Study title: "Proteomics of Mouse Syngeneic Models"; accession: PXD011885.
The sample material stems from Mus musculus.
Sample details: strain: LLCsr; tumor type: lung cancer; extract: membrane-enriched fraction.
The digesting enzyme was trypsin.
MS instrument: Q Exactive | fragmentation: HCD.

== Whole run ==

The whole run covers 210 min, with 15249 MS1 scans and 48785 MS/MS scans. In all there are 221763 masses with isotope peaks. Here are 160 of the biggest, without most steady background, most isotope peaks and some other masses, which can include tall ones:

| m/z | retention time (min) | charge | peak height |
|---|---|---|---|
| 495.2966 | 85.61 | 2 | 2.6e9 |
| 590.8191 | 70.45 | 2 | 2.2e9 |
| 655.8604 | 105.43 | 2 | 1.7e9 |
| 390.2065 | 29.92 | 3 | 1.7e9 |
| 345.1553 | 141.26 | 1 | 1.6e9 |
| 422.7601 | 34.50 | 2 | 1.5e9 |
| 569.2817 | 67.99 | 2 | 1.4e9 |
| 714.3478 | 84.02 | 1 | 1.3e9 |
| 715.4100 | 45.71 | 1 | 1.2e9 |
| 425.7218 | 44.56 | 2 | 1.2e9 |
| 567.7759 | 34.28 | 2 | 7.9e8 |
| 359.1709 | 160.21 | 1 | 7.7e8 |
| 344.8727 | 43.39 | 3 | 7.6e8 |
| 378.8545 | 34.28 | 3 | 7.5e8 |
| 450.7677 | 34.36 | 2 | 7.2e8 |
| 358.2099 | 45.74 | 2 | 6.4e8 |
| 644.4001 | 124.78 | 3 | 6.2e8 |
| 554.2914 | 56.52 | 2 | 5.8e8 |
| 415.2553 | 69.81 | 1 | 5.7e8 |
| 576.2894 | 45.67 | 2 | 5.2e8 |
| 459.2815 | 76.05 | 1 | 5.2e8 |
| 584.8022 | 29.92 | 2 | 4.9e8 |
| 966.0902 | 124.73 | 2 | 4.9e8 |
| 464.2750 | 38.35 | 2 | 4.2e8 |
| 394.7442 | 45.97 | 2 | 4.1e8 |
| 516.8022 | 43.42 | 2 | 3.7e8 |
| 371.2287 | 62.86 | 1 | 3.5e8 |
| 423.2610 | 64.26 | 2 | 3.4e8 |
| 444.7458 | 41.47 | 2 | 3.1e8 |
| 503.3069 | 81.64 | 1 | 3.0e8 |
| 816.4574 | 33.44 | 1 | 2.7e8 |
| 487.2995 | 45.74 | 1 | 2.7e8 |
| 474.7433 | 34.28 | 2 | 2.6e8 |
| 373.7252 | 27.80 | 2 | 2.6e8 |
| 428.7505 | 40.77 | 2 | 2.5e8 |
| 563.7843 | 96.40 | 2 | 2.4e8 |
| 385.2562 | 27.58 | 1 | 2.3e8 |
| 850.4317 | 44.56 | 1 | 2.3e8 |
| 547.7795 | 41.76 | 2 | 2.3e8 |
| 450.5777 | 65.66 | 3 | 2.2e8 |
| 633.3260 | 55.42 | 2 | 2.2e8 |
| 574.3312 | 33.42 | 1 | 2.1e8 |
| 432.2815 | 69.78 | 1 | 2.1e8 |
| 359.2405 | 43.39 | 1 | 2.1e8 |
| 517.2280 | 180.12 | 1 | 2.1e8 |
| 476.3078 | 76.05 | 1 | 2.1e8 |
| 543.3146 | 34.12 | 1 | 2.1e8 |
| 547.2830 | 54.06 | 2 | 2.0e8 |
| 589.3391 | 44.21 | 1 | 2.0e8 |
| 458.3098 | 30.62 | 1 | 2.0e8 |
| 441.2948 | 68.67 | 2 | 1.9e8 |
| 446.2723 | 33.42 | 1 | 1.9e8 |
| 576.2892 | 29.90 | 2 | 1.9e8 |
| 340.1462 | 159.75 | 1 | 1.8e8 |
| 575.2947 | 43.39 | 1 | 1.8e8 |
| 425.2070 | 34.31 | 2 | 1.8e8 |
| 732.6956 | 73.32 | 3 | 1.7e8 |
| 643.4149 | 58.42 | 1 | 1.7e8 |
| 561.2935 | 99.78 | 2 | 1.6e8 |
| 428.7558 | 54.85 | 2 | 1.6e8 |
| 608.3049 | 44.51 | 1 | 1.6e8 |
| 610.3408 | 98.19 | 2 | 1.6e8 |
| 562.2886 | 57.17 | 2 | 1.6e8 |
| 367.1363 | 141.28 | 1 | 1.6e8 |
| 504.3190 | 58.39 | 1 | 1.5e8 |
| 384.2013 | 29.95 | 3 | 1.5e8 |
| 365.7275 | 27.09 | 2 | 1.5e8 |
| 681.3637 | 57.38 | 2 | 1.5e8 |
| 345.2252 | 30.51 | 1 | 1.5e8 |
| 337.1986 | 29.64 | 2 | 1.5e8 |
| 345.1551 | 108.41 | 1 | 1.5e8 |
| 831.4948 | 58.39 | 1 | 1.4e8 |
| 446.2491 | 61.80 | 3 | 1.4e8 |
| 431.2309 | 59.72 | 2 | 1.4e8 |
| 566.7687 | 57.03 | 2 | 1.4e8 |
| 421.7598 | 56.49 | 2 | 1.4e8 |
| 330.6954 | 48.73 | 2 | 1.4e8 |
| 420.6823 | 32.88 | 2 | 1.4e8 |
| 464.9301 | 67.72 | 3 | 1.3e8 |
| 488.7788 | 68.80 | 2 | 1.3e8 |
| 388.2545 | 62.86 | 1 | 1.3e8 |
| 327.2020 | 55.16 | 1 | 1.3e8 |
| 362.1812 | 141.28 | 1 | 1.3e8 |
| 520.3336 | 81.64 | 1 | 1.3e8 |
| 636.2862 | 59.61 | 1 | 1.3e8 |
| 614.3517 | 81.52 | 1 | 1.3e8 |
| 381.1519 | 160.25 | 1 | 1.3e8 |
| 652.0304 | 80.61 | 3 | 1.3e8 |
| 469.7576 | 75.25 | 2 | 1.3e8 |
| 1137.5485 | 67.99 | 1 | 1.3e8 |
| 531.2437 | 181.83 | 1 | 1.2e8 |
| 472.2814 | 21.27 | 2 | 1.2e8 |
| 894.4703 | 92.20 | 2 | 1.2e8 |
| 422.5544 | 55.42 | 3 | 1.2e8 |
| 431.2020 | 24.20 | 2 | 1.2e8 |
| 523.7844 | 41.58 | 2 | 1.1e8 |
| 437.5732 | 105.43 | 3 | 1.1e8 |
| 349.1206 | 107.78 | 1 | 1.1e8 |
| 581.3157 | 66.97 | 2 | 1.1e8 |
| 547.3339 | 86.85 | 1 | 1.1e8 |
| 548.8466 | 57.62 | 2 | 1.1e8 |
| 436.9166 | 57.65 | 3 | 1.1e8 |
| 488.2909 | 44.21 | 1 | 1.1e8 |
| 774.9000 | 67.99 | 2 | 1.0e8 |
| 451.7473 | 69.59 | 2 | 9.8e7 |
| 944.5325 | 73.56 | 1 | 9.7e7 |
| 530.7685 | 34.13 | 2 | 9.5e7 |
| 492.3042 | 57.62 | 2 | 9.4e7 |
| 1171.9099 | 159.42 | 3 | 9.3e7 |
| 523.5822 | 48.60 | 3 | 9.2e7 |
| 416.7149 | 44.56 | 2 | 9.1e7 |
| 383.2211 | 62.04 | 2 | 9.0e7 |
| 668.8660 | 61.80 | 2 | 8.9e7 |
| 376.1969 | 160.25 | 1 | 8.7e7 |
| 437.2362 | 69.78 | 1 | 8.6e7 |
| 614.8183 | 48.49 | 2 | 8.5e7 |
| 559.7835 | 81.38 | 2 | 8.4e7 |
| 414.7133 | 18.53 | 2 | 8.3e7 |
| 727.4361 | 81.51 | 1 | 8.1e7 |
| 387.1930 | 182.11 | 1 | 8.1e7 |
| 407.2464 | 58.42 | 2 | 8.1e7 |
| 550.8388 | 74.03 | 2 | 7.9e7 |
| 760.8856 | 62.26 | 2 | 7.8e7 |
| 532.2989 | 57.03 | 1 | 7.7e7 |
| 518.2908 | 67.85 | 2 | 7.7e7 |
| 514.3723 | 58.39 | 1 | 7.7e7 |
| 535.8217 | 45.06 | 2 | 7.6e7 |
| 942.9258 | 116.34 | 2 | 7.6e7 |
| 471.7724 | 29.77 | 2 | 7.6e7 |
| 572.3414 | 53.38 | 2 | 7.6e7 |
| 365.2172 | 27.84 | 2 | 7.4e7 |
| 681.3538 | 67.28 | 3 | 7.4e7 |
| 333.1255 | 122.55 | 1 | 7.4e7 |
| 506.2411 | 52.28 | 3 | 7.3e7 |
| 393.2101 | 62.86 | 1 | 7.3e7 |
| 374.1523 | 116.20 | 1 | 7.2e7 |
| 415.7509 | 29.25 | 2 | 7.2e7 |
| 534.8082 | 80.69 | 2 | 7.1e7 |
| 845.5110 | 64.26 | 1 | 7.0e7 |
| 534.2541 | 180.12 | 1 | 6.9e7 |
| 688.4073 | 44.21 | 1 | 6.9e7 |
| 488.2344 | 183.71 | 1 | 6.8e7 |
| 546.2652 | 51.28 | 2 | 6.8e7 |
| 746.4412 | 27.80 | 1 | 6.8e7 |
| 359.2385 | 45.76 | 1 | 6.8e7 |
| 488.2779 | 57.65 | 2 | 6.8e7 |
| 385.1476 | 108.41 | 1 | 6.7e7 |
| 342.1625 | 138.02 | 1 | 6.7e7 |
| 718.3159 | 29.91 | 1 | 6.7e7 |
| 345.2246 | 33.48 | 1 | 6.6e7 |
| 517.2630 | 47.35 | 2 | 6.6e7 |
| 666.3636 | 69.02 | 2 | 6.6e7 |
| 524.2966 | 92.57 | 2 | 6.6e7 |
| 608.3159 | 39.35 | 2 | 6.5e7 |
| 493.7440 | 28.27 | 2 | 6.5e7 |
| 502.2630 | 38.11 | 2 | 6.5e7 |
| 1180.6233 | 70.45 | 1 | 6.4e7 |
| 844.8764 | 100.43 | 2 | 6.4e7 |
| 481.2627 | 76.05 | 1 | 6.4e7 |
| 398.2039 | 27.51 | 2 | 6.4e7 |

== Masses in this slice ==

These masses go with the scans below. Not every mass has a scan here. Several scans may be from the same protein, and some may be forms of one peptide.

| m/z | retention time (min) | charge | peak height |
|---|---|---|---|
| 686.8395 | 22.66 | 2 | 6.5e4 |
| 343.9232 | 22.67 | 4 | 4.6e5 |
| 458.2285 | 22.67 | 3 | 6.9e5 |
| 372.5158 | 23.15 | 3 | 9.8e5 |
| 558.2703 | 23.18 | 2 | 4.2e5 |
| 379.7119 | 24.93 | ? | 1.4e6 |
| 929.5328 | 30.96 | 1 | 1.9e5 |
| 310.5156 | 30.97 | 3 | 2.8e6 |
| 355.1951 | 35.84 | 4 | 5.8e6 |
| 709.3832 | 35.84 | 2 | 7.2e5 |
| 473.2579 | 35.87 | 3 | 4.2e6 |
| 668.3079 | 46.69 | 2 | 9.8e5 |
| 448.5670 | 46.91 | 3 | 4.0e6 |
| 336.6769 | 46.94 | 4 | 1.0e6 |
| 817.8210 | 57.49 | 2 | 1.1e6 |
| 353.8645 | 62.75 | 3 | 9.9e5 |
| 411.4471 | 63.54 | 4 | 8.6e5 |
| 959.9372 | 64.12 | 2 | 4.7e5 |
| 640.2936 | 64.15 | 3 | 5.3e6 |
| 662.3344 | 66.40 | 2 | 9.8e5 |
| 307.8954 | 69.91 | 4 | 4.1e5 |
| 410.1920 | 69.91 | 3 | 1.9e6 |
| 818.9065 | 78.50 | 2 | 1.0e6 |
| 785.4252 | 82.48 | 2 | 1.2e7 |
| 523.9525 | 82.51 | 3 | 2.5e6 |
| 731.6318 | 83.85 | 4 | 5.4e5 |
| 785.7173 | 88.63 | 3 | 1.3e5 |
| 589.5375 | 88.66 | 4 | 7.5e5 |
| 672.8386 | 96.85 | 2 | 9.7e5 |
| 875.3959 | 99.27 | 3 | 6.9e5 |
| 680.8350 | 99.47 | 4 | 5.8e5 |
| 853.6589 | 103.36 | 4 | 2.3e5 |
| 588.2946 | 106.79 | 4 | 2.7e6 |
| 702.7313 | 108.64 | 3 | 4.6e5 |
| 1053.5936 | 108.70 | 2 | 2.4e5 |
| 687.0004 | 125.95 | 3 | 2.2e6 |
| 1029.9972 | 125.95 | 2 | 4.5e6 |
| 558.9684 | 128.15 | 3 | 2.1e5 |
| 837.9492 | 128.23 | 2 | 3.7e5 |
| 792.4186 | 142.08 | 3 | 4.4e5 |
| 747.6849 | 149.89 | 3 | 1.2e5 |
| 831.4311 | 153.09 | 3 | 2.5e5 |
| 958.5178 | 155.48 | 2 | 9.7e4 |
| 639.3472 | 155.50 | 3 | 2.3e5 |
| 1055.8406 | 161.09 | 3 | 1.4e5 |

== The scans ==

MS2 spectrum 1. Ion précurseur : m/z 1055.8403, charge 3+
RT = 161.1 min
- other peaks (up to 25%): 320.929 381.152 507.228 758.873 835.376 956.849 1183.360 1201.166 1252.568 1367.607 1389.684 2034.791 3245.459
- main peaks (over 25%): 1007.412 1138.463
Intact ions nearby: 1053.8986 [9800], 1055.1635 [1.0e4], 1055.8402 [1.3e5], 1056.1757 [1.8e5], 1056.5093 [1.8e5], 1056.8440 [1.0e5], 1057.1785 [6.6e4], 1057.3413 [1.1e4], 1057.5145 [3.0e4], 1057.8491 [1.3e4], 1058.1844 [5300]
Fragment annotation: 1007.41 y9, 1138.46 y10, 835.38 y7, 507.23 y4
Candidates:
1. GLSVSGAGGAFEQQVAGAVLDLMGDEAQNMSR (tentative, 60%)
Source protein: ATP-dependent RNA helicase DDX54 (Ddx54, Q8K4L0), if the peptide is right

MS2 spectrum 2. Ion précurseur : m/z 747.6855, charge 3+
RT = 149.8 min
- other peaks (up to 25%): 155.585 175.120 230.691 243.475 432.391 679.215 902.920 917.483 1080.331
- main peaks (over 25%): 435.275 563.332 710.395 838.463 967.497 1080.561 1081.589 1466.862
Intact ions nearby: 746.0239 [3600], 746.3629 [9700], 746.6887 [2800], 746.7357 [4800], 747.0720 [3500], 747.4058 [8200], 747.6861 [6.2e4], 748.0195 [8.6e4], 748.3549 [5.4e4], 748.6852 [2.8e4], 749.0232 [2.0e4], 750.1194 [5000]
Fragment annotation: 967.50 y7, 838.46 y6, 710.40 y5, 563.33 y4, 435.28 y3, 175.12 y1
Candidates:
1. MENEFYEFALEQFQFIR (fairly confident, 90%)
Source protein: Heparan sulfate 2-O-sulfotransferase 1 (Hs2st1, Q8R3H7)

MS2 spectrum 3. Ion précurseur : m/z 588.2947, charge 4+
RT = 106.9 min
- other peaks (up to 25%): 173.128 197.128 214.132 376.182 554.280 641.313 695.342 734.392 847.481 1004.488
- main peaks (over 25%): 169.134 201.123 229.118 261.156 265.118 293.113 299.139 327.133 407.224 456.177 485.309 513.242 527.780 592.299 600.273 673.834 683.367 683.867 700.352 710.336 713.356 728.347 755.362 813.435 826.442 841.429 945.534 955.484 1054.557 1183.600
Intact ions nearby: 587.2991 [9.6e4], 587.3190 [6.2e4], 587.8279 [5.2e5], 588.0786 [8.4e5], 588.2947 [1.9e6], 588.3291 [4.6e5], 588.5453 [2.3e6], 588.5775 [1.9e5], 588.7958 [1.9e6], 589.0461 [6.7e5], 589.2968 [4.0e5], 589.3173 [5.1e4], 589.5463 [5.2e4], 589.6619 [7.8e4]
Fragment annotation: 600.27 y5, 728.35 b7, 713.36 y6, 955.48 y8, 841.43 b8, 299.14 int YY-CO, 293.11 int YE, 813.44 a8, 710.34 b7-H2O, 1054.56 y9, 673.83 y11²⁺, 265.12 int YE-CO, 826.44 y7, 201.12 int SL, 261.16 y2, 1183.60 y10, 513.24 y4, 755.36 y12²⁺, 700.35 a7, 327.13 int YY, 527.78 y9²⁺, 229.12 int EV, 456.18 int YYE, 592.30 y10²⁺, 173.13 int SL-CO, 376.18 y3, 1004.49 b9, 554.28 b5, 641.31 b6, 695.34 y6-H2O, 214.13 b2
Candidates:
1. GRWPGSSLYYEVEILSHDNK (confident, 99%)
Source protein: Delta(14)-sterol reductase LBR (Lbr, Q3U9G9)

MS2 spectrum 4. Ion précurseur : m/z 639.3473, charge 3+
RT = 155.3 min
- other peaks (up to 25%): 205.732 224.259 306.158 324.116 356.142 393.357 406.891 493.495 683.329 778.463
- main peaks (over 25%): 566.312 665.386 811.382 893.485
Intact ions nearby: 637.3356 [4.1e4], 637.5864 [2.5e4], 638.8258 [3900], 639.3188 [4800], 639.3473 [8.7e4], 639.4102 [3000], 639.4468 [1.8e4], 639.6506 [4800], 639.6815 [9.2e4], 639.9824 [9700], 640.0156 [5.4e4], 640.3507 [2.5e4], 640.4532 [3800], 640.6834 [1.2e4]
Fragment annotation: 893.49 y7, 566.31 y4, 811.38 b7, 665.39 y5, 306.16 y2, 778.46 y6, 356.14 int PEE
Candidates:
1. VLQDPEEIVDLVFLMR (fairly confident, 90%)
Source protein: Neogenin (Neo1, P97798)

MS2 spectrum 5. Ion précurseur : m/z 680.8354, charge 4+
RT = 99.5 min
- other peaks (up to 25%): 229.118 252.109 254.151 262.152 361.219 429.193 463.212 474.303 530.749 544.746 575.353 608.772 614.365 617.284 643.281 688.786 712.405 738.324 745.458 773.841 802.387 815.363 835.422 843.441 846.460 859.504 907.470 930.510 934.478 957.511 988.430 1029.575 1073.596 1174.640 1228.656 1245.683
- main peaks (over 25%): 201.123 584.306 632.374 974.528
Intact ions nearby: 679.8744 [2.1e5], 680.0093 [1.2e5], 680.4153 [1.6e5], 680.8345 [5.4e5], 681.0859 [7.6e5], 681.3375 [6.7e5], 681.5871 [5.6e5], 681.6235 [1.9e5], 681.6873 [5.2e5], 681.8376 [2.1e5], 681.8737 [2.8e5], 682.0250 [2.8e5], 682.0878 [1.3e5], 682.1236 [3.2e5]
Fragment annotation: 632.37 y6, 201.12 int TV, 974.53 y9, 575.35 y5, 815.36 b14-H2O²⁺, 608.77 b10²⁺, 688.79 b11²⁺, 361.22 y3, 988.43 b17²⁺, 463.21 b8²⁺, 474.30 y4, 614.37 y6-H2O, 1073.60 y10, 1174.64 y11, 738.32 b12²⁺, 745.46 y7, 773.84 b13²⁺, 859.50 y8, 544.75 b9²⁺, 252.11 b2, 1245.68 y12, 1228.66 y12-NH3, 957.51 y9-NH3, 262.15 y2
Candidates:
1. HNKPDEGFYQC(cam)VATVDNLGTIVSR (confident, 99%)
Source protein: Neogenin (Neo1, P97798)
Apparently also in the isolation window: DLEGENIEIVFAKPPDQK [z=3] - 229.12 b2, 584.31 y5, 712.41 y6, 930.51 y8, 1029.58 y9

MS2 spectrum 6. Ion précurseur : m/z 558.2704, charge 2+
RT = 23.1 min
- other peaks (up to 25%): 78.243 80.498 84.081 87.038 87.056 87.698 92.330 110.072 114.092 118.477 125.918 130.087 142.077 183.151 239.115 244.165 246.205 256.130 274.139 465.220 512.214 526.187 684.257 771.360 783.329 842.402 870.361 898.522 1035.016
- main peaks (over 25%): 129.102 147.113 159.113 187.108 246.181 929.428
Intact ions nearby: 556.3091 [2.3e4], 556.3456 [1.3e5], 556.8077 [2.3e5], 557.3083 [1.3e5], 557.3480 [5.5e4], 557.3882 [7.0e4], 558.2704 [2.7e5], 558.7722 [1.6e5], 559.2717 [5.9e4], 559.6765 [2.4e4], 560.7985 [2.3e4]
Fragment annotation: 159.11 a2, 246.18 y2, 929.43 y9, 187.11 b2, 129.10 y1-H2O, 147.11 y1, 870.36 b9, 465.22 y9²⁺, 84.08 imm K-NH3, 130.09 y1-NH3, 842.40 y8, 771.36 y7, 110.07 imm H, 274.14 b3, 256.13 b3-H2O
Candidates:
1. SVSASHEGDVK (confident, 99%)
Source protein: Delta(14)-sterol reductase LBR (Lbr, Q3U9G9)

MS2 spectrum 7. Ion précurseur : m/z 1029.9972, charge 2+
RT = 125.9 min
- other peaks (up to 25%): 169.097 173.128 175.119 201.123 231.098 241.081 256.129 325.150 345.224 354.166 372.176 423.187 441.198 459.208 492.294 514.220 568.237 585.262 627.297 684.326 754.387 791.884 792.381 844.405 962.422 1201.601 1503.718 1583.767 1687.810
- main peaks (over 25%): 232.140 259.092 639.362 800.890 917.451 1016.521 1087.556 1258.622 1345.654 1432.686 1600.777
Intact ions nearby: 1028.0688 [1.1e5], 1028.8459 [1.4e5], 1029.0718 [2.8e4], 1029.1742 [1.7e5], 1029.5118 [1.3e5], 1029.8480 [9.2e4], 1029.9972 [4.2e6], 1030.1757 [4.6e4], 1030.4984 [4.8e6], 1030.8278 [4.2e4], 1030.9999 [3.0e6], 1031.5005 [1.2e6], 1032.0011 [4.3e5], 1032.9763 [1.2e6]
Fragment annotation: 1600.78 y15, 917.45 y7, 800.89 y15²⁺, 639.36 y5, 1432.69 y13, 1345.65 y12, 1258.62 y11, 1016.52 y8, 259.09 b2, 232.14 y2, 1087.56 y9, 754.39 y6, 441.20 b4-H2O, 492.29 y4, 1687.81 y16, 1503.72 y14, 256.13 int SPA, 345.22 y3, 1201.60 y10, 372.18 b3, 354.17 b3-H2O, 231.10 a2, 241.08 b2-H2O, 792.38 y15-NH3²⁺, 844.41 y16²⁺, 169.10 int PA, 791.88 y15-H2O²⁺, 201.12 int LS, 459.21 b4, 173.13 int LS-CO, 175.12 y1, 627.30 b6
Candidates:
1. EELSPASSGNAVYDFFIGR (confident, 99%)
Source protein: Delta(14)-sterol reductase LBR (Lbr, Q3U9G9)

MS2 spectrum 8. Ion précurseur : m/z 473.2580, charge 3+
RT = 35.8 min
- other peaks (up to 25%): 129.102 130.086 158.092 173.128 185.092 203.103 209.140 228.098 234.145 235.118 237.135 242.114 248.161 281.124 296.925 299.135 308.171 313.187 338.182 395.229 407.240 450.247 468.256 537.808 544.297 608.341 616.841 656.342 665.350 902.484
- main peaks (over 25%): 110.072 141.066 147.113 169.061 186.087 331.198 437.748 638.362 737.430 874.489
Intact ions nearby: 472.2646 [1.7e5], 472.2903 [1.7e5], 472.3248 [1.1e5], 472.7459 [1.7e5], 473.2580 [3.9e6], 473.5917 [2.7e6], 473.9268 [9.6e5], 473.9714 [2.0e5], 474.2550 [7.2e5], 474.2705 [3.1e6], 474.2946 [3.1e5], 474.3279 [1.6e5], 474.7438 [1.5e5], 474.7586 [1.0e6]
Fragment annotation: 331.20 y3, 110.07 imm H, 638.36 y6, 169.06 b2-NH3, 874.49 y8, 737.43 y7, 437.75 y8²⁺, 147.11 y1, 186.09 b2, 234.15 y2, 616.84 y12²⁺, 129.10 y1-H2O, 237.14 int VH, 407.24 int HVGI, 450.25 y4-H2O, 468.26 y4, 665.35 y13-NH3²⁺, 537.81 y10²⁺, 313.19 y3-H2O, 209.14 int VH-CO, 130.09 y1-NH3, 308.17 int GIH, 338.18 int TVH, 185.09 int PS, 158.09 a2, 203.10 int TT, 235.12 int HP
Candidates:
1. ANGTTVHVGIHPSK (confident, 99%)
Source protein: Large ribosomal subunit protein uL24 (Rpl26, P61255)

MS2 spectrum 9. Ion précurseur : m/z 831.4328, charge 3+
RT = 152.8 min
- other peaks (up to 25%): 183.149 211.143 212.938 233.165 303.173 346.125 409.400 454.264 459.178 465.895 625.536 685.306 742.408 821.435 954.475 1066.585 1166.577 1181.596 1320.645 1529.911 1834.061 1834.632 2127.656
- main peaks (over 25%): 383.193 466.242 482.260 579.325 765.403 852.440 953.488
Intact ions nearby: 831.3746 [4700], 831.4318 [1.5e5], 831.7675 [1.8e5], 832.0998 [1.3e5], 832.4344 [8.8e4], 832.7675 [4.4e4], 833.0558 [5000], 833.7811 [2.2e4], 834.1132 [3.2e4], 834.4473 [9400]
Fragment annotation: 852.44 y6, 953.49 y7, 466.24 y3, 579.33 y4, 383.19 int PIGD, 765.40 y5, 482.26 int PIGDV, 742.41 b7, 685.31 int PLETED, 233.17 a2, 1181.60 y9, 211.14 int PI, 1066.59 y8, 183.15 int PI-CO, 346.13 int TED, 303.17 y2
Candidates:
1. IFPIGDVPLETEDLTSWLYQR (fairly confident, 90%)
Source protein: Acyl-CoA:lysophosphatidylglycerol acyltransferase 1 (Lpgat1, Q91YX5)

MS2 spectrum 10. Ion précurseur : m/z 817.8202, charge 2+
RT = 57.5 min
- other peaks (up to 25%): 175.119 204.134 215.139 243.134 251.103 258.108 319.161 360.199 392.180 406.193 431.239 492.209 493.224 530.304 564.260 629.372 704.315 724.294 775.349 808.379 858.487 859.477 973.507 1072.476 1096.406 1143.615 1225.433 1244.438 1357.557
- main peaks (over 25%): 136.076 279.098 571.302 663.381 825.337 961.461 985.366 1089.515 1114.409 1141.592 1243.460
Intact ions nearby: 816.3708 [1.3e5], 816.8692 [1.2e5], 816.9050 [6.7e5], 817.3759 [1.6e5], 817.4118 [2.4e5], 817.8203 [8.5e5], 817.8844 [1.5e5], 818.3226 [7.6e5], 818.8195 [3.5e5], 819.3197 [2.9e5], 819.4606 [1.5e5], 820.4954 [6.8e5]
Fragment annotation: 1114.41 y10, 279.10 b2, 136.08 imm Y, 825.34 y8, 1243.46 y11, 985.37 y9, 493.22 y5, 392.18 b3, 243.13 int LE, 564.26 y6, 724.29 y7, 406.19 y4, 1096.41 y10-H2O, 1225.43 y11-H2O, 251.10 a2, 319.16 y3, 215.14 int LE-CO, 204.13 y2
Candidates:
1. YDLEEC(cam)TC(cam)ASSDGK (confident, 99%)
Source protein: Disintegrin and metalloproteinase domain-containing protein 10 (Adam10, O35598)
Apparently also in the isolation window: FSQEPADQTVVAGQR [z=2] - 175.12 y1, 360.20 y3, 431.24 y4, 492.21 b4, 530.30 y5, 629.37 y6, 973.51 y9, 1141.59 y11

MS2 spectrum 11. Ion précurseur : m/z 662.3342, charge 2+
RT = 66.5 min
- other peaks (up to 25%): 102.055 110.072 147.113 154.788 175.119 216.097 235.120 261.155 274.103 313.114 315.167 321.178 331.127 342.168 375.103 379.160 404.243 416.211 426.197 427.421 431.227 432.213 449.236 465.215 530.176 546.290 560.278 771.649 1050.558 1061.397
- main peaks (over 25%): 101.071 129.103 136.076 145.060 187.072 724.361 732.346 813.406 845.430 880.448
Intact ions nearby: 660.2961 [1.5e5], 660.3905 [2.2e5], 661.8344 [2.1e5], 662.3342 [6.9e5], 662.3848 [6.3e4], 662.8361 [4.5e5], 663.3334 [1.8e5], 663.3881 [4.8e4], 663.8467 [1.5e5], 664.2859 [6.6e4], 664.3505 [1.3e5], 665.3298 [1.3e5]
Fragment annotation: 880.45 y8, 724.36 y6, 101.07 imm Q, 129.10 y1-H2O, 145.06 b2, 331.13 b4, 313.11 b4-H2O, 321.18 y3, 1050.56 y10, 102.06 imm E, 449.24 y4, 147.11 y1, 426.20 b5-H2O, 432.21 y4-NH3, 431.23 y4-H2O, 274.10 b3
Candidates:
1. SGEGLGVFQQSSK (confident, 99%)
Source protein: Solute carrier family 15 member 4 (Slc15a4, Q91W98)

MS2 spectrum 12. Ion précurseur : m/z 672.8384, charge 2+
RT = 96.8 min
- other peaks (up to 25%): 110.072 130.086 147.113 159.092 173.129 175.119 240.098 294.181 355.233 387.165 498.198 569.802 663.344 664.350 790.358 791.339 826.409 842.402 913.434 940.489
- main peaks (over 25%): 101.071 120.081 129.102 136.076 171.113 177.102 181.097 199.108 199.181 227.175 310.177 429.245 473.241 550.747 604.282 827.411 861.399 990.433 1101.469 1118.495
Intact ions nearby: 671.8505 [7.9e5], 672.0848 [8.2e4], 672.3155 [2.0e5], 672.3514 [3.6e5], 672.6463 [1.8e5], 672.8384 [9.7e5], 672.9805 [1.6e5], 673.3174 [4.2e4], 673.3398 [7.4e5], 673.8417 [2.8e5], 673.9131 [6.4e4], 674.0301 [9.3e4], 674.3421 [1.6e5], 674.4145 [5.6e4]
Fragment annotation: 199.18 a2, 136.08 imm Y, 101.07 imm Q, 473.24 y3, 604.28 y4, 129.10 y1-H2O, 310.18 y2, 990.43 y7, 227.18 b2, 861.40 y6, 1118.50 y8, 550.75 y8-H2O²⁺, 1101.47 y8-NH3, 159.09 imm W, 147.11 y1, 387.17 y5-NH3²⁺, 130.09 y1-NH3, 790.36 y5, 355.23 b3
Candidates:
1. LLQEAWMYYK (confident, 99%)
Source protein: Intermediate conductance calcium-activated potassium channel protein 4 (Kcnn4, O89109)

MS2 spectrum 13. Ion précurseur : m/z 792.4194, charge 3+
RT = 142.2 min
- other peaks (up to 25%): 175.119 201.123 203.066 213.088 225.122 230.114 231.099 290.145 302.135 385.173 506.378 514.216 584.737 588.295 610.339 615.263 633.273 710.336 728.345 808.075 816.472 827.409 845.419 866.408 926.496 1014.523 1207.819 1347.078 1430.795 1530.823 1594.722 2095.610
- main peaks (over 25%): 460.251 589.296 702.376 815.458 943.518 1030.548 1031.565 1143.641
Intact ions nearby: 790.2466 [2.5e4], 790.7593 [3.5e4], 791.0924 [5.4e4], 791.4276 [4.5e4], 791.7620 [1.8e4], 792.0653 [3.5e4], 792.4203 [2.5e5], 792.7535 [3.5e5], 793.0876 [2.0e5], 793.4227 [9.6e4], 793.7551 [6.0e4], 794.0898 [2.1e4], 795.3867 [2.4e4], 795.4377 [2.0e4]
Fragment annotation: 702.38 y6, 1030.55 y9, 589.30 y5, 460.25 y4, 815.46 y7, 1143.64 y10, 943.52 y8, 175.12 y1, 302.14 b3, 728.35 b7-H2O, 385.17 b4-H2O, 1530.82 y14, 827.41 b8-H2O, 514.22 b5-H2O, 926.50 y8-NH3, 845.42 b8, 615.26 b6-H2O, 203.07 b2, 201.12 int VT, 213.09 int TE-H2O, 290.15 y2, 633.27 b6, 231.10 int TE, 230.11 int TQ
Candidates:
1. SDVTETLVTGTQLSQLIEGLDR (confident, 99%)
Source protein: Neogenin (Neo1, P97798)

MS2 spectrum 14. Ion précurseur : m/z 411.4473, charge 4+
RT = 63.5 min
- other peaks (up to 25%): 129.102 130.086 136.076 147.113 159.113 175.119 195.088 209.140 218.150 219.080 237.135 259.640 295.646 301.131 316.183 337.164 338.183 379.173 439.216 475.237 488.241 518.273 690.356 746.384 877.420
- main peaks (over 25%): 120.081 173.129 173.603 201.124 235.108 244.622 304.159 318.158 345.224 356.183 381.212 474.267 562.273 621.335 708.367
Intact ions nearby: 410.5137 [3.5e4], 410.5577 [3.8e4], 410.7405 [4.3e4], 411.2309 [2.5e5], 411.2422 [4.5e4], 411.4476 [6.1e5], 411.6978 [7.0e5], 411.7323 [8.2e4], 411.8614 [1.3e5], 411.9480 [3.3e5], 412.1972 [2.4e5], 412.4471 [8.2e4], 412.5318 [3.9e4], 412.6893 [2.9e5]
Fragment annotation: 120.08 imm F, 235.11 int YA, 356.18 b3-H2O, 244.62 b4²⁺, 318.16 b5²⁺, 201.12 y2-NH3, 381.21 y3, 129.10 y1-H2O, 518.27 y4, 147.11 y1, 130.09 y1-NH3, 259.64 y4²⁺, 746.38 y6, 136.08 imm Y, 301.13 int HY, 316.18 y5²⁺, 488.24 b4, 237.14 b2, 209.14 a2, 218.15 y2, 877.42 y7, 439.22 y7²⁺
Candidates:
1. HVHNFMMDIHYAK (confident, 99%)
Source protein: Intermediate conductance calcium-activated potassium channel protein 4 (Kcnn4, O89109)

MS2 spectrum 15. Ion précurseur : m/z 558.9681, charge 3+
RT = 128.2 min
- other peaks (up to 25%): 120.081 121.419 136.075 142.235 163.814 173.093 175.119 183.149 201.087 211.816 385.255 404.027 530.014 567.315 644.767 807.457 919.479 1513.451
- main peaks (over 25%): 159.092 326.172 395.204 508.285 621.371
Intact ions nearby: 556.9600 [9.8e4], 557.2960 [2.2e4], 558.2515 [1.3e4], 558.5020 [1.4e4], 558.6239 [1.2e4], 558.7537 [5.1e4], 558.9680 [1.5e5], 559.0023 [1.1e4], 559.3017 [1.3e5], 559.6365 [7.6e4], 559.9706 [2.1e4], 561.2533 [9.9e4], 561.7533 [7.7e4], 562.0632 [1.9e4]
Fragment annotation: 508.29 y4, 621.37 y5, 326.17 int PID, 395.20 y3, 159.09 imm W, 807.46 y6, 173.09 a2, 567.32 int PIDIQ, 136.08 imm Y, 175.12 y1, 201.09 b2
Candidates:
1. AEPIDIQTWILGYR (fairly confident, 90%)
Source protein: Acyl-CoA:lysophosphatidylglycerol acyltransferase 1 (Lpgat1, Q91YX5)

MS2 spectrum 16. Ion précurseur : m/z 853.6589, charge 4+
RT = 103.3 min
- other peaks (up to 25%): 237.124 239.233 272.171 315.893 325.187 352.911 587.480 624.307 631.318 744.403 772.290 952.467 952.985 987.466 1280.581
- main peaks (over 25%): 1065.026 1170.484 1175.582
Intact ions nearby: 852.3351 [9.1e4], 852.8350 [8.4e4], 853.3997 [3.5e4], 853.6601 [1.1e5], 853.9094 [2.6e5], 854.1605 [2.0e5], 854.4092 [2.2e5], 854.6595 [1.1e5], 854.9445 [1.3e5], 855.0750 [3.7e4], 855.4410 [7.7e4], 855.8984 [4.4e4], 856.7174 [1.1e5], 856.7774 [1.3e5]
Fragment annotation: 1065.03 y18²⁺, 1170.48 b10, 1175.58 y10, 772.29 b6, 952.47 y16²⁺, 325.19 int PQV
Candidates:
1. SC(cam)VQHC(cam)PPGFIPQVLDTHYSTENDVEIIR (tentative, 60%)
Source protein: Furin (Furin, P23188), if the peptide is right

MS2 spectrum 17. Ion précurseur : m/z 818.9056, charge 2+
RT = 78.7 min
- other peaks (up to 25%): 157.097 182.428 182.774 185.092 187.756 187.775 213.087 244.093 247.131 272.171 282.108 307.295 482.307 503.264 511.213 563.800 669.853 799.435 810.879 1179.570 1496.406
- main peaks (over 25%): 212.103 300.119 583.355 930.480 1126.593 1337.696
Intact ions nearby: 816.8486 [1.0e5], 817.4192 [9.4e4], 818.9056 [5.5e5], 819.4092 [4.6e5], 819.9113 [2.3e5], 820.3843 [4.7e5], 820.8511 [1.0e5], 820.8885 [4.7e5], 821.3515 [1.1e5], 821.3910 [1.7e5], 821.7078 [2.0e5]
Fragment annotation: 1126.59 y10, 930.48 y8, 583.36 y5, 300.12 b3, 212.10 int PN, 1337.70 y12, 563.80 y10²⁺, 213.09 int PD, 799.44 y7, 272.17 y2, 482.31 y4, 185.09 b2, 282.11 b3-H2O, 511.21 b5, 157.10 a2
Candidates:
1. SPDPNPVMTDTPIPR (confident, 99%)
Source protein: Neogenin (Neo1, P97798)

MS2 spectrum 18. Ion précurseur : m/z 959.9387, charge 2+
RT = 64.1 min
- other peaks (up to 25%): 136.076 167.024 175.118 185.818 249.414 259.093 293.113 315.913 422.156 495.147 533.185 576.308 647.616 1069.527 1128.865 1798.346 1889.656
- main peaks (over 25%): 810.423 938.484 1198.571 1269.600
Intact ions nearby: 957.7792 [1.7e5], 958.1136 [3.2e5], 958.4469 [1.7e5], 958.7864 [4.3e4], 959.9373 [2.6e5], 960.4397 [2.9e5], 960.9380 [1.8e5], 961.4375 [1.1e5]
Fragment annotation: 810.42 y8, 938.48 y10, 1269.60 y13, 1198.57 y12, 576.31 y6, 1069.53 y11, 259.09 b2, 136.08 imm Y, 533.19 b4-H2O, 293.11 int EY, 422.16 b3, 175.12 y1
Candidates:
1. EEYEVAEMGAPHGSASVR (confident, 99%)
Source protein: Interferon-induced transmembrane protein 3 (Ifitm3, Q9CQW9)

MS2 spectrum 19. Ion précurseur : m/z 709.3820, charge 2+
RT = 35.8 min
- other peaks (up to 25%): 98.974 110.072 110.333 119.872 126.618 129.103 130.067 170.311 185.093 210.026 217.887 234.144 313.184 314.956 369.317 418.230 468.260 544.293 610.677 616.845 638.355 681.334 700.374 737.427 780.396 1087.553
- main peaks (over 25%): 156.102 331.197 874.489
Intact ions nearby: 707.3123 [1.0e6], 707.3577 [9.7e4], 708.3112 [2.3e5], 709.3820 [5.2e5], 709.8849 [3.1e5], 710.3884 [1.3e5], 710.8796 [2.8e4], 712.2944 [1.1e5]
Same neutral mass as scan 8, at another charge and at about the same time. Recurring here: scan 8's y2, y3, y4, y6, y7, y8 and y12²⁺.
Fragment annotation: 331.20 y3, 874.49 y8, 1087.55 b11, 700.37 p-H2O²⁺, 638.36 y6, 737.43 y7, 110.07 imm H, 616.85 y12²⁺, 234.14 y2, 780.40 b8, 681.33 b7, 544.29 b11²⁺, 129.10 y1-H2O, 313.18 y3-H2O, 185.09 int PS, 468.26 y4
Candidates:
1. ANGTTVHVGIHPSK (confident, 99%)
Source protein: Large ribosomal subunit protein uL24 (Rpl26, P61255)

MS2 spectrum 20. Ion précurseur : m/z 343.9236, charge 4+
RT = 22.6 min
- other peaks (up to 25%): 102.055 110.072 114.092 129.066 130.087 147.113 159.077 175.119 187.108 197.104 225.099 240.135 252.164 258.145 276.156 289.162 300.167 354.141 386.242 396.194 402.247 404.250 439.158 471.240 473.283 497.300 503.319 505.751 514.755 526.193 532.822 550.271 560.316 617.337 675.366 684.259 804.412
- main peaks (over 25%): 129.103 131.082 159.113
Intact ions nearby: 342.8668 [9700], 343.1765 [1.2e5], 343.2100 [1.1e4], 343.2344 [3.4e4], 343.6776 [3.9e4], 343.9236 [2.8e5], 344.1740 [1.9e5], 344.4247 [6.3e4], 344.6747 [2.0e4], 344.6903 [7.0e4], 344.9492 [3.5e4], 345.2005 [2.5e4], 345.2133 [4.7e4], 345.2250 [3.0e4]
Against scan 6, this peptide measures about 257.14 Da heavier. Shared peaks include scan 6's b2 and y1. Shifted by that mass: scan 6's y2 to 503.32 (y4 here).
Fragment annotation: 159.11 a2, 129.10 y1-H2O, 131.08 int SA-CO, 252.16 y4²⁺, 110.07 imm H, 147.11 y1, 225.10 int SH, 514.76 y9²⁺, 404.25 y3, 130.09 y1-NH3, 258.15 y2-H2O, 159.08 int SA, 804.41 y7, 187.11 b2, 276.16 y2, 471.24 y8²⁺, 675.37 y6, 550.27 y10²⁺, 439.16 int HEGD, 503.32 y4, 354.14 int SHE, 386.24 y3-H2O, 396.19 y11³⁺, 197.10 int SH-CO, 102.06 imm E, 505.75 y9-H2O²⁺
Candidates:
1. SVSASHEGDVKEK (confident, 99%)
Source protein: Delta(14)-sterol reductase LBR (Lbr, Q3U9G9)

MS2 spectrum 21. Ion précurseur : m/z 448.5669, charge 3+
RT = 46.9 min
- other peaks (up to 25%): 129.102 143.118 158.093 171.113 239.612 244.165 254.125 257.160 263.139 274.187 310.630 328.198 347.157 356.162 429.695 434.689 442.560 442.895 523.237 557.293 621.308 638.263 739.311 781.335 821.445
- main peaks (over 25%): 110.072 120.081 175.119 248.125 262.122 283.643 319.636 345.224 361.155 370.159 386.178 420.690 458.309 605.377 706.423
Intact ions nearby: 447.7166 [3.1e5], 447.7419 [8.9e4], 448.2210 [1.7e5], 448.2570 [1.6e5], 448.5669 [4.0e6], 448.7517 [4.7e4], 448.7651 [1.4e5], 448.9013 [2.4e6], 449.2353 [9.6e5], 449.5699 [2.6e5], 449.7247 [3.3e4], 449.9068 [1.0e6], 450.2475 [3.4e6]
Fragment annotation: 458.31 y4, 319.64 b5²⁺, 345.22 y3, 605.38 y5, 120.08 imm F, 110.07 imm H, 175.12 y1, 370.16 b6²⁺, 262.12 b4²⁺, 361.16 b6-H2O²⁺, 706.42 y6, 386.18 b3, 638.26 b5, 523.24 b4, 442.90 p-H2O³⁺ M+1, 274.19 y2, 442.56 p-H2O³⁺, 143.12 int AV-CO, 257.16 y2-NH3, 821.45 y7, 171.11 int AV, 434.69 b7-H2O²⁺, 158.09 y1-NH3, 254.13 b2-NH3, 739.31 b6, 328.20 y3-NH3, 310.63 b5-H2O²⁺
Candidates:
1. NRDHDTFLAVR (confident, 99%)
Source protein: Vesicular integral-membrane protein VIP36 (Lman2, Q9DBH5)

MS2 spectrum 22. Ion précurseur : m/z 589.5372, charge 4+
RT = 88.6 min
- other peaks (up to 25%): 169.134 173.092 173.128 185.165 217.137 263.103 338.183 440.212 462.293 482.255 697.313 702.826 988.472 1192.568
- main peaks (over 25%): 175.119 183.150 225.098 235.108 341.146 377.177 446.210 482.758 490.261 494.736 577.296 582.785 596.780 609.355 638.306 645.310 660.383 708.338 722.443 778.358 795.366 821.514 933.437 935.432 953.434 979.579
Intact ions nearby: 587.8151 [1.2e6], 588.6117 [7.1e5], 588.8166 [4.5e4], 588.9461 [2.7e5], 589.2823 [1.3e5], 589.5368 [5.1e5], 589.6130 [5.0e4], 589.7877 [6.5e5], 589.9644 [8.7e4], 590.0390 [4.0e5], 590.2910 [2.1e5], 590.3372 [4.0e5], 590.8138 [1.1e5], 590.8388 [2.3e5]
Fragment annotation: 577.30 y5, 953.43 y9, 596.78 b10²⁺, 446.21 b8-H2O²⁺, 645.31 b11²⁺, 225.10 b2, 494.74 b9-H2O²⁺, 490.26 y4, 708.34 y6, 175.12 y1, 933.44 b17²⁺, 795.37 y7, 935.43 y9-H2O, 638.31 b5, 377.18 y3, 338.18 b3, 988.47 b9-H2O, 1192.57 b10
Candidates:
1. SHLYHPSSPWPIGTSMSLSDR (confident, 99%)
Source protein: Neogenin (Neo1, P97798)

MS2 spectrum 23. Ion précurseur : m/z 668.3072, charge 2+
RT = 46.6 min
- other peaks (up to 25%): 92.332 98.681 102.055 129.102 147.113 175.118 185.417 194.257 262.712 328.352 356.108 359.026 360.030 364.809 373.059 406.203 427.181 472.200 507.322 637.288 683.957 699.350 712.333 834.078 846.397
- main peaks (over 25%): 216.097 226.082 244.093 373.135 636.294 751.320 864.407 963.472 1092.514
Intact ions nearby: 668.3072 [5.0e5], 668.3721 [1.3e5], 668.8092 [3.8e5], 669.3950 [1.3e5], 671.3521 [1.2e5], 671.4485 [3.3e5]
Fragment annotation: 864.41 y8, 244.09 b2, 373.14 b3, 751.32 y7, 636.29 y6, 963.47 y9, 1092.51 y10, 216.10 a2, 226.08 b2-H2O, 175.12 y1, 102.06 imm E, 406.20 y4, 356.11 b3-NH3, 472.20 b4, 846.40 y8-H2O
Candidates:
1. NEEVLDTESSGR (confident, 99%)
Source protein: Neogenin (Neo1, P97798)

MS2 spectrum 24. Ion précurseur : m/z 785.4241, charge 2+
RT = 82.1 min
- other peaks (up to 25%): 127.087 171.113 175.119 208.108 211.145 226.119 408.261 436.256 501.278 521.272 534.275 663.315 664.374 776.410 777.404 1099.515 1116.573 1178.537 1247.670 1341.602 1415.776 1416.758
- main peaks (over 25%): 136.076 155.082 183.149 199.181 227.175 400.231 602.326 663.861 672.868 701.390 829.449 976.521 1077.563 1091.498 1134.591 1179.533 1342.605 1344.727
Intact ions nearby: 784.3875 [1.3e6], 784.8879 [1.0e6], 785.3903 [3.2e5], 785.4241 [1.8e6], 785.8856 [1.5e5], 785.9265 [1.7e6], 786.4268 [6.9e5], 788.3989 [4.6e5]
Fragment annotation: 1134.59 y10, 672.87 y12²⁺, 1344.73 y12, 602.33 y5, 400.23 y3, 976.52 y8, 829.45 y7, 155.08 b2, 663.86 y12-H2O²⁺, 1077.56 y9, 183.15 int PL-CO, 701.39 y6, 1247.67 y11, 501.28 y4, 226.12 b3, 127.09 a2, 211.15 int PL, 776.41 p-H2O²⁺, 436.26 b5, 408.26 a5, 1116.57 y10-H2O, 1415.78 y13, 171.11 int LG, 208.11 b3-H2O, 175.12 y1
Candidates:
1. GPAPLGTFQVTTPQR (confident, 99%)
Source protein: Delta(14)-sterol reductase LBR (Lbr, Q3U9G9)
Apparently also in the isolation window: IIYSGEELEC(cam)NLK [z=2] - 227.18 b2, 663.32 y5, 1091.50 y9, 1178.54 y10, 1341.60 y11

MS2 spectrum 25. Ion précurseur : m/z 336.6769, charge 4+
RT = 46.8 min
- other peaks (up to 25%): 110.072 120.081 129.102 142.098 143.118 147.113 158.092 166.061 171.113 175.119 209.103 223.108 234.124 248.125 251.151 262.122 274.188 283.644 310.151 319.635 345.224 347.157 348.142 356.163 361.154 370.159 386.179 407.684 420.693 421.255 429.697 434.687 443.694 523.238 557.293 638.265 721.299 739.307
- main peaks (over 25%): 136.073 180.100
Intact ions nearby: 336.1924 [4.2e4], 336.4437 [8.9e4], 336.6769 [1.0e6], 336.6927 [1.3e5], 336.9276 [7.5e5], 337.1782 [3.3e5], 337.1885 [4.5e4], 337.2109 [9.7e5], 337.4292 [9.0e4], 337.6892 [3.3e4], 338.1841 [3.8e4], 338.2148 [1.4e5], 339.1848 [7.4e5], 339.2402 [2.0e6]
Same neutral mass as scan 21, at another charge and at about the same time. The peaks in common include scan 21's b4²⁺, b5, b5²⁺, b6, b6²⁺, y1, y2 and y3.
Fragment annotation: 345.22 y3, 120.08 imm F, 319.64 b5²⁺, 175.12 y1, 361.15 b6-H2O²⁺, 274.19 y2, 370.16 b6²⁺, 110.07 imm H, 158.09 y1-NH3, 262.12 b4²⁺, 638.27 b5, 721.30 b6-H2O, 523.24 b4, 443.69 b7²⁺, 739.31 b6, 386.18 b3, 434.69 b7-H2O²⁺
Candidates:
1. NRDHDTFLAVR (confident, 99%)
Source protein: Vesicular integral-membrane protein VIP36 (Lman2, Q9DBH5)

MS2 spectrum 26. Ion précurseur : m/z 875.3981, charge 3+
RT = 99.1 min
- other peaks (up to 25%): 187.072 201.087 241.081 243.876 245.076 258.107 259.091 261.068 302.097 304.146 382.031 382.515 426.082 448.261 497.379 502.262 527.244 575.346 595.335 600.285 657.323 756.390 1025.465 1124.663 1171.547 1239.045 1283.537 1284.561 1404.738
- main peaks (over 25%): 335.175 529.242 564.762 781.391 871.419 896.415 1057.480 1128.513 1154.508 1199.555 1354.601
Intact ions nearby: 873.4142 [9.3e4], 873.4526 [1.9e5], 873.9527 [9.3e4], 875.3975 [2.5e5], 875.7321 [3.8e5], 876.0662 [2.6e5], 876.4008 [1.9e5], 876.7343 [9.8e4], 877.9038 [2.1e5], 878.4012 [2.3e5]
Fragment annotation: 1057.48 b9, 1199.56 b11, 1154.51 y10, 1128.51 b10, 335.18 y3, 564.76 b10²⁺, 871.42 b7, 1354.60 y12, 529.24 b9²⁺, 781.39 y7, 896.42 y8, 600.29 b11²⁺, 1025.47 y9, 657.32 b5, 756.39 b6, 595.34 y5, 1283.54 y11, 187.07 int DA, 259.09 int EE, 302.10 int DAD, 258.11 int ADA, 448.26 y4, 201.09 int AE, 241.08 int EE-H2O, 245.08 int ED
Candidates:
1. LREEEVDADAAAAEEEDGEFLGMK (confident, 99%)
Source protein: Protein YIPF3 (Yipf3, Q3UDR8)

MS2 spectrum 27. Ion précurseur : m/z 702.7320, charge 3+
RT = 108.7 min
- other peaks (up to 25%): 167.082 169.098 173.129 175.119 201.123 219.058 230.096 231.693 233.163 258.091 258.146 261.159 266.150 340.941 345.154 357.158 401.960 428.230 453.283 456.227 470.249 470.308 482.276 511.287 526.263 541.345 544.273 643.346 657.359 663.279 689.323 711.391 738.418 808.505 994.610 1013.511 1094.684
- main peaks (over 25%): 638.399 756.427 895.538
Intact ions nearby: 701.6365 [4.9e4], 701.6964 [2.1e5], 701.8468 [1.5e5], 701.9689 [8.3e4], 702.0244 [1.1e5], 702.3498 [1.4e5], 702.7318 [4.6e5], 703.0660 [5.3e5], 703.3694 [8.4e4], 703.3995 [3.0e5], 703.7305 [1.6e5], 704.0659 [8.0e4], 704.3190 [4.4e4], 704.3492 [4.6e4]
Fragment annotation: 638.40 y6, 895.54 y9, 756.43 b8, 808.51 y8, 994.61 y10, 470.31 y4, 643.35 b7, 258.09 int PC(cam), 357.16 int PC(cam)V, 201.12 b2, 175.12 y1, 1013.51 b10, 456.23 int PC(cam)VV, 541.35 y5, 544.27 b6, 266.15 int PAP, 738.42 b8-H2O, 526.26 b6-H2O, 453.28 y4-NH3, 258.15 b3, 230.10 int PC(cam)-CO, 173.13 a2, 169.10 int PA
Candidates:
1. VTGQSAVLPC(cam)VVSGLPAPVVR (confident, 99%)
Source protein: Neogenin (Neo1, P97798)

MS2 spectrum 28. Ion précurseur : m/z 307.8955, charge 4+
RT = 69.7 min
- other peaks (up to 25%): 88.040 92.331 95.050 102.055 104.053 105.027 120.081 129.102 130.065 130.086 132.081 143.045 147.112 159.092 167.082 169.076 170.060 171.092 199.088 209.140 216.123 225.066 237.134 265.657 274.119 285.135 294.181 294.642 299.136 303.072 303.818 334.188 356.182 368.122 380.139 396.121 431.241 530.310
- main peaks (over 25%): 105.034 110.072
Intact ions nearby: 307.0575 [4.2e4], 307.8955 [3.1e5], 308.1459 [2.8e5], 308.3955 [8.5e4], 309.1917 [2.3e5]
Fragment annotation: 110.07 imm H, 120.08 imm F, 88.04 a1, 129.10 y1-H2O, 147.11 y1, 130.09 y1-NH3, 159.09 imm W, 294.18 y2, 274.12 a2, 104.05 imm M, 334.19 y5²⁺, 265.66 y4²⁺, 216.12 y3²⁺, 431.24 y3, 530.31 y4, 102.06 imm E
Candidates:
1. DWEMHVHFK (confident, 99%)
Source protein: Vesicular integral-membrane protein VIP36 (Lman2, Q9DBH5)

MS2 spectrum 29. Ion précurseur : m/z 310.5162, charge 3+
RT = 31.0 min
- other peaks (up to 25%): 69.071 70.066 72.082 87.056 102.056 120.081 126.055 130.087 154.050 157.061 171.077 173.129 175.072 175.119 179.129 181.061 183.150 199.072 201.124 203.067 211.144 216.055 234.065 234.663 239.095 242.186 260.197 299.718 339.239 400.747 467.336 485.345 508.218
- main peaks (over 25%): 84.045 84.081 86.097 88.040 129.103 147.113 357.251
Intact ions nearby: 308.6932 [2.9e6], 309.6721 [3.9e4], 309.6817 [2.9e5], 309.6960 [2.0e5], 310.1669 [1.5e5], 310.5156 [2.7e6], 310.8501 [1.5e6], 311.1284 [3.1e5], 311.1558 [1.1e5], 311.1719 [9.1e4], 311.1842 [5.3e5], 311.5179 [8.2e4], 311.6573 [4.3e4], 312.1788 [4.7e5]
Fragment annotation: 129.10 y1-H2O, 86.10 imm L/I, 84.08 imm K-NH3, 84.05 imm E-H2O, 357.25 y3, 147.11 y1, 88.04 imm D, 70.07 imm P, 130.09 y1-NH3, 260.20 y2, 102.06 a1, 485.35 y4, 299.72 y5²⁺, 199.07 b2-H2O, 179.13 y3²⁺, 234.66 y4-NH3²⁺, 242.19 y2-H2O, 400.75 y7²⁺, 339.24 y3-H2O, 467.34 y4-H2O
Candidates:
1. ESDIKPLK (confident, 99%)
Source protein: Delta(14)-sterol reductase LBR (Lbr, Q3U9G9)

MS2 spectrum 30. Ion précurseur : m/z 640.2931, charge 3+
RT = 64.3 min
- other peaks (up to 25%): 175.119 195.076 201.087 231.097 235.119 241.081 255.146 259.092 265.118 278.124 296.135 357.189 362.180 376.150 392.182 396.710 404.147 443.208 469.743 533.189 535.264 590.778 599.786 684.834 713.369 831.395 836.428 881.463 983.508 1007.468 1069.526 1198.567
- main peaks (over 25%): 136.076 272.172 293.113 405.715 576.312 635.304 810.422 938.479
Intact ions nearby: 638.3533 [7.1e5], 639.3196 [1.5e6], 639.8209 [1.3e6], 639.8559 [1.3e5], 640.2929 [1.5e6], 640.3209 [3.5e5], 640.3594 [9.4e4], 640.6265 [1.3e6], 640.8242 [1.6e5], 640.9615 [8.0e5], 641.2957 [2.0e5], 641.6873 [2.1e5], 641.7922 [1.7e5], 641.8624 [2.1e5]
Same neutral mass as scan 18, at another charge and at about the same time. Shared peaks include scan 18's b2, y1, y6, y8, y10, y11 and y12.
Fragment annotation: 810.42 y8, 136.08 imm Y, 635.30 y13²⁺, 293.11 int EY, 576.31 y6, 405.72 y8²⁺, 938.48 y10, 535.26 y11²⁺, 175.12 y1, 259.09 b2, 684.83 y14²⁺, 231.10 a2, 404.15 b3-H2O, 1069.53 y11, 599.79 y12²⁺, 469.74 y10²⁺, 713.37 y7, 590.78 y12-H2O²⁺, 533.19 b4-H2O, 265.12 int EY-CO, 396.71 y8-H2O²⁺, 241.08 b2-H2O, 357.19 y7²⁺, 1198.57 y12, 201.09 int AE, 881.46 y9, 235.12 int PH, 392.18 int YEV
Candidates:
1. EEYEVAEMGAPHGSASVR (confident, 99%)
Source protein: Interferon-induced transmembrane protein 3 (Ifitm3, Q9CQW9)

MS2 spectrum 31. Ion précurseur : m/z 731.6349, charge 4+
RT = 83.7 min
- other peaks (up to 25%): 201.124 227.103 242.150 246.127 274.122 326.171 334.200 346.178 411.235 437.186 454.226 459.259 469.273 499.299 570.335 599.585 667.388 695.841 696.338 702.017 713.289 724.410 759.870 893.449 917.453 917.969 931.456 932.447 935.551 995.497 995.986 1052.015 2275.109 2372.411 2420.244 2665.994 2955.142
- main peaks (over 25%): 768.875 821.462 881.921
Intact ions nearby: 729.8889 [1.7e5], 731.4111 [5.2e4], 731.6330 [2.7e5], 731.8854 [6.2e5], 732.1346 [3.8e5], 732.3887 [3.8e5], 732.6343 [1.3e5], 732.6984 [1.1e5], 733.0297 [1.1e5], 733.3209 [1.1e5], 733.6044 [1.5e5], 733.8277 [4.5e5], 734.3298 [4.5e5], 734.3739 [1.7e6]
Fragment annotation: 821.46 y8, 768.88 b15²⁺, 881.92 b17²⁺, 411.24 y8²⁺, 931.46 b18²⁺, 724.41 y7, 227.10 int PE, 759.87 b15-H2O²⁺, 326.17 int PEV, 667.39 y6, 499.30 y4, 242.15 int QL, 454.23 int QPEV, 459.26 y9-NH3²⁺, 570.34 y5, 713.29 b8, 696.34 b14-NH3²⁺, 695.84 b14-H2O²⁺, 334.20 y6²⁺
Candidates:
1. HGSGESSAPLRVETQPEVQLPGPAPNIR (fairly confident, 90%)
Source protein: Neogenin (Neo1, P97798)

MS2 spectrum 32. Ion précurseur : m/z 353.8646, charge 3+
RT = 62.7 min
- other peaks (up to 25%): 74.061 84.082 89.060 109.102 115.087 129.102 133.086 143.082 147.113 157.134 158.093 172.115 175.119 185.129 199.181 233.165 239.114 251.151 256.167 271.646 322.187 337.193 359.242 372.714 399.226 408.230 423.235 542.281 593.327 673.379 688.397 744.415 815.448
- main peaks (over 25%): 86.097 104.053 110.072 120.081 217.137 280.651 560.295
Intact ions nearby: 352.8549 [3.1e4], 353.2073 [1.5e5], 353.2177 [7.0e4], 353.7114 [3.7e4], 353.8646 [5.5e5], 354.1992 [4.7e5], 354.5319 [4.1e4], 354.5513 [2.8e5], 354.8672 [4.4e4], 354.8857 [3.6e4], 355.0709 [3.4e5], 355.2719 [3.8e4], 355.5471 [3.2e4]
Fragment annotation: 86.10 imm L/I, 104.05 imm M, 560.30 y4, 217.14 a2, 110.07 imm H, 280.65 y4²⁺, 120.08 imm F, 423.24 y3, 185.13 int LA, 157.13 int LA-CO, 744.42 y6, 175.12 y1, 673.38 y5, 408.23 y7²⁺, 271.65 y4-H2O²⁺, 256.17 int LAA, 74.06 imm T, 322.19 y2, 337.19 y5²⁺, 372.71 y6²⁺, 115.09 int AA-CO, 542.28 y4-H2O, 251.15 int IH, 399.23 y7-H2O²⁺, 815.45 y7, 143.08 int AA, 158.09 y1-NH3, 239.11 int HT
Candidates:
1. MLAAIHTFR (confident, 99%)
Source protein: Intermediate conductance calcium-activated potassium channel protein 4 (Kcnn4, O89109)

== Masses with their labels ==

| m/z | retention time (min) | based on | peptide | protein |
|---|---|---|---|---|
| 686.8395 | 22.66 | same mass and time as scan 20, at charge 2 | SVSASHEGDVKEK | Lbr |
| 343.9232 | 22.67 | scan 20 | SVSASHEGDVKEK | Lbr |
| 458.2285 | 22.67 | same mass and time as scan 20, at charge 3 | SVSASHEGDVKEK | Lbr |
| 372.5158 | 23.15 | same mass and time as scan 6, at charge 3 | SVSASHEGDVK | Lbr |
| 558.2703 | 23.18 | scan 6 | SVSASHEGDVK | Lbr |
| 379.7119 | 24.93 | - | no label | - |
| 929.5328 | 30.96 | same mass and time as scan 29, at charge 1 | ESDIKPLK | Lbr |
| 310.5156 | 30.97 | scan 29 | ESDIKPLK | Lbr |
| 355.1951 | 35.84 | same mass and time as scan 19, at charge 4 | ANGTTVHVGIHPSK | Rpl26 |
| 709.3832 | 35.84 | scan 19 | ANGTTVHVGIHPSK | Rpl26 |
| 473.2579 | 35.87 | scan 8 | ANGTTVHVGIHPSK | Rpl26 |
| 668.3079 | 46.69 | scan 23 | NEEVLDTESSGR | Neo1 |
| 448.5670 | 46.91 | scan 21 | NRDHDTFLAVR | Lman2 |
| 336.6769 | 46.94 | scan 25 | NRDHDTFLAVR | Lman2 |
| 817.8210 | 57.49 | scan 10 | YDLEEC(cam)TC(cam)ASSDGK | Adam10 |
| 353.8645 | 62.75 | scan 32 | MLAAIHTFR | Kcnn4 |
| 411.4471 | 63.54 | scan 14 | HVHNFMMDIHYAK | Kcnn4 |
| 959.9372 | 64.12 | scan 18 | EEYEVAEMGAPHGSASVR | Ifitm3 |
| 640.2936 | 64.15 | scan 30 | EEYEVAEMGAPHGSASVR | Ifitm3 |
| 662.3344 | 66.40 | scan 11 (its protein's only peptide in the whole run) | SGEGLGVFQQSSK | Slc15a4 (rests on one peptide) |
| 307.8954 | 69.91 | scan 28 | DWEMHVHFK | Lman2 |
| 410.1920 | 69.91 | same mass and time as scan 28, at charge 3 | DWEMHVHFK | Lman2 |
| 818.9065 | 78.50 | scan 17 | SPDPNPVMTDTPIPR | Neo1 |
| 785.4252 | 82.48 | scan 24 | GPAPLGTFQVTTPQR | Lbr |
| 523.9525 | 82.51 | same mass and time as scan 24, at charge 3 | GPAPLGTFQVTTPQR | Lbr |
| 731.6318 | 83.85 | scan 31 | HGSGESSAPLRVETQPEVQLPGPAPNIR | Neo1 |
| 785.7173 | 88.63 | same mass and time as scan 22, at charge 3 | SHLYHPSSPWPIGTSMSLSDR | Neo1 |
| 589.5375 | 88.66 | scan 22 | SHLYHPSSPWPIGTSMSLSDR | Neo1 |
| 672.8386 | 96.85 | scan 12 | LLQEAWMYYK | Kcnn4 |
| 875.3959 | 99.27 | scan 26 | LREEEVDADAAAAEEEDGEFLGMK | Yipf3 |
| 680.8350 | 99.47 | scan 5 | HNKPDEGFYQC(cam)VATVDNLGTIVSR | Neo1 |
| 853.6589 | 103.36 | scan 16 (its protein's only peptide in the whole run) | SC(cam)VQHC(cam)PPGFIPQVLDTHYSTENDVEIIR (uncertain) | Furin, if the peptide is right (rests on one peptide) |
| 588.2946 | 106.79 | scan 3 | GRWPGSSLYYEVEILSHDNK | Lbr |
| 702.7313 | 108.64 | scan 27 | VTGQSAVLPC(cam)VVSGLPAPVVR | Neo1 |
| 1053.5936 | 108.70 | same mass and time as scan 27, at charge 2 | VTGQSAVLPC(cam)VVSGLPAPVVR | Neo1 |
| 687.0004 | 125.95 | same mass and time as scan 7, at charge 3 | EELSPASSGNAVYDFFIGR | Lbr |
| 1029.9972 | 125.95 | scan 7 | EELSPASSGNAVYDFFIGR | Lbr |
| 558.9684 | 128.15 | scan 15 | AEPIDIQTWILGYR | Lpgat1 |
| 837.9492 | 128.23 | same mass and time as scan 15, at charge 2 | AEPIDIQTWILGYR | Lpgat1 |
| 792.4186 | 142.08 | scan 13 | SDVTETLVTGTQLSQLIEGLDR | Neo1 |
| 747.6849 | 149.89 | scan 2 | MENEFYEFALEQFQFIR | Hs2st1 |
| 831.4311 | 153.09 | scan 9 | IFPIGDVPLETEDLTSWLYQR | Lpgat1 |
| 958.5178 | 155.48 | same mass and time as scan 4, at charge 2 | VLQDPEEIVDLVFLMR | Neo1 |
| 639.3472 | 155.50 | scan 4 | VLQDPEEIVDLVFLMR | Neo1 |
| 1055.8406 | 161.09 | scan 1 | GLSVSGAGGAFEQQVAGAVLDLMGDEAQNMSR (uncertain) | Ddx54, if the peptide is right |

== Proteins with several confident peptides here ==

- Scans 3, 6, 7, 20, 24 and 29: 6 peptides of Delta(14)-sterol reductase LBR (Lbr, Q3U9G9). These scans cover residues 14-33, 51-58, 101-113, 201-215 and 365-383 of its 626 residues.
- Scans 4, 5, 13, 17, 22, 23, 27 and 31: 8 peptides of Neogenin (Neo1, P97798). These scans cover residues 130-153, 250-265, 272-292, 296-307, 550-577, 711-732, 1209-1223 and 1307-1327 of its 1492 residues.
- Scans 9 and 15: 2 peptides of Acyl-CoA:lysophosphatidylglycerol acyltransferase 1 (Lpgat1, Q91YX5). These scans cover residues 262-275 and 286-306 of its 370 residues.
- Scans 12, 14 and 32: 3 peptides of Intermediate conductance calcium-activated potassium channel protein 4 (Kcnn4, O89109). These scans cover residues 295-307, 316-325 and 342-350 of its 425 residues.
- Scans 21, 25 and 28: 2 peptides of Vesicular integral-membrane protein VIP36 (Lman2, Q9DBH5). These scans cover residues 113-121 and 210-220 of its 358 residues.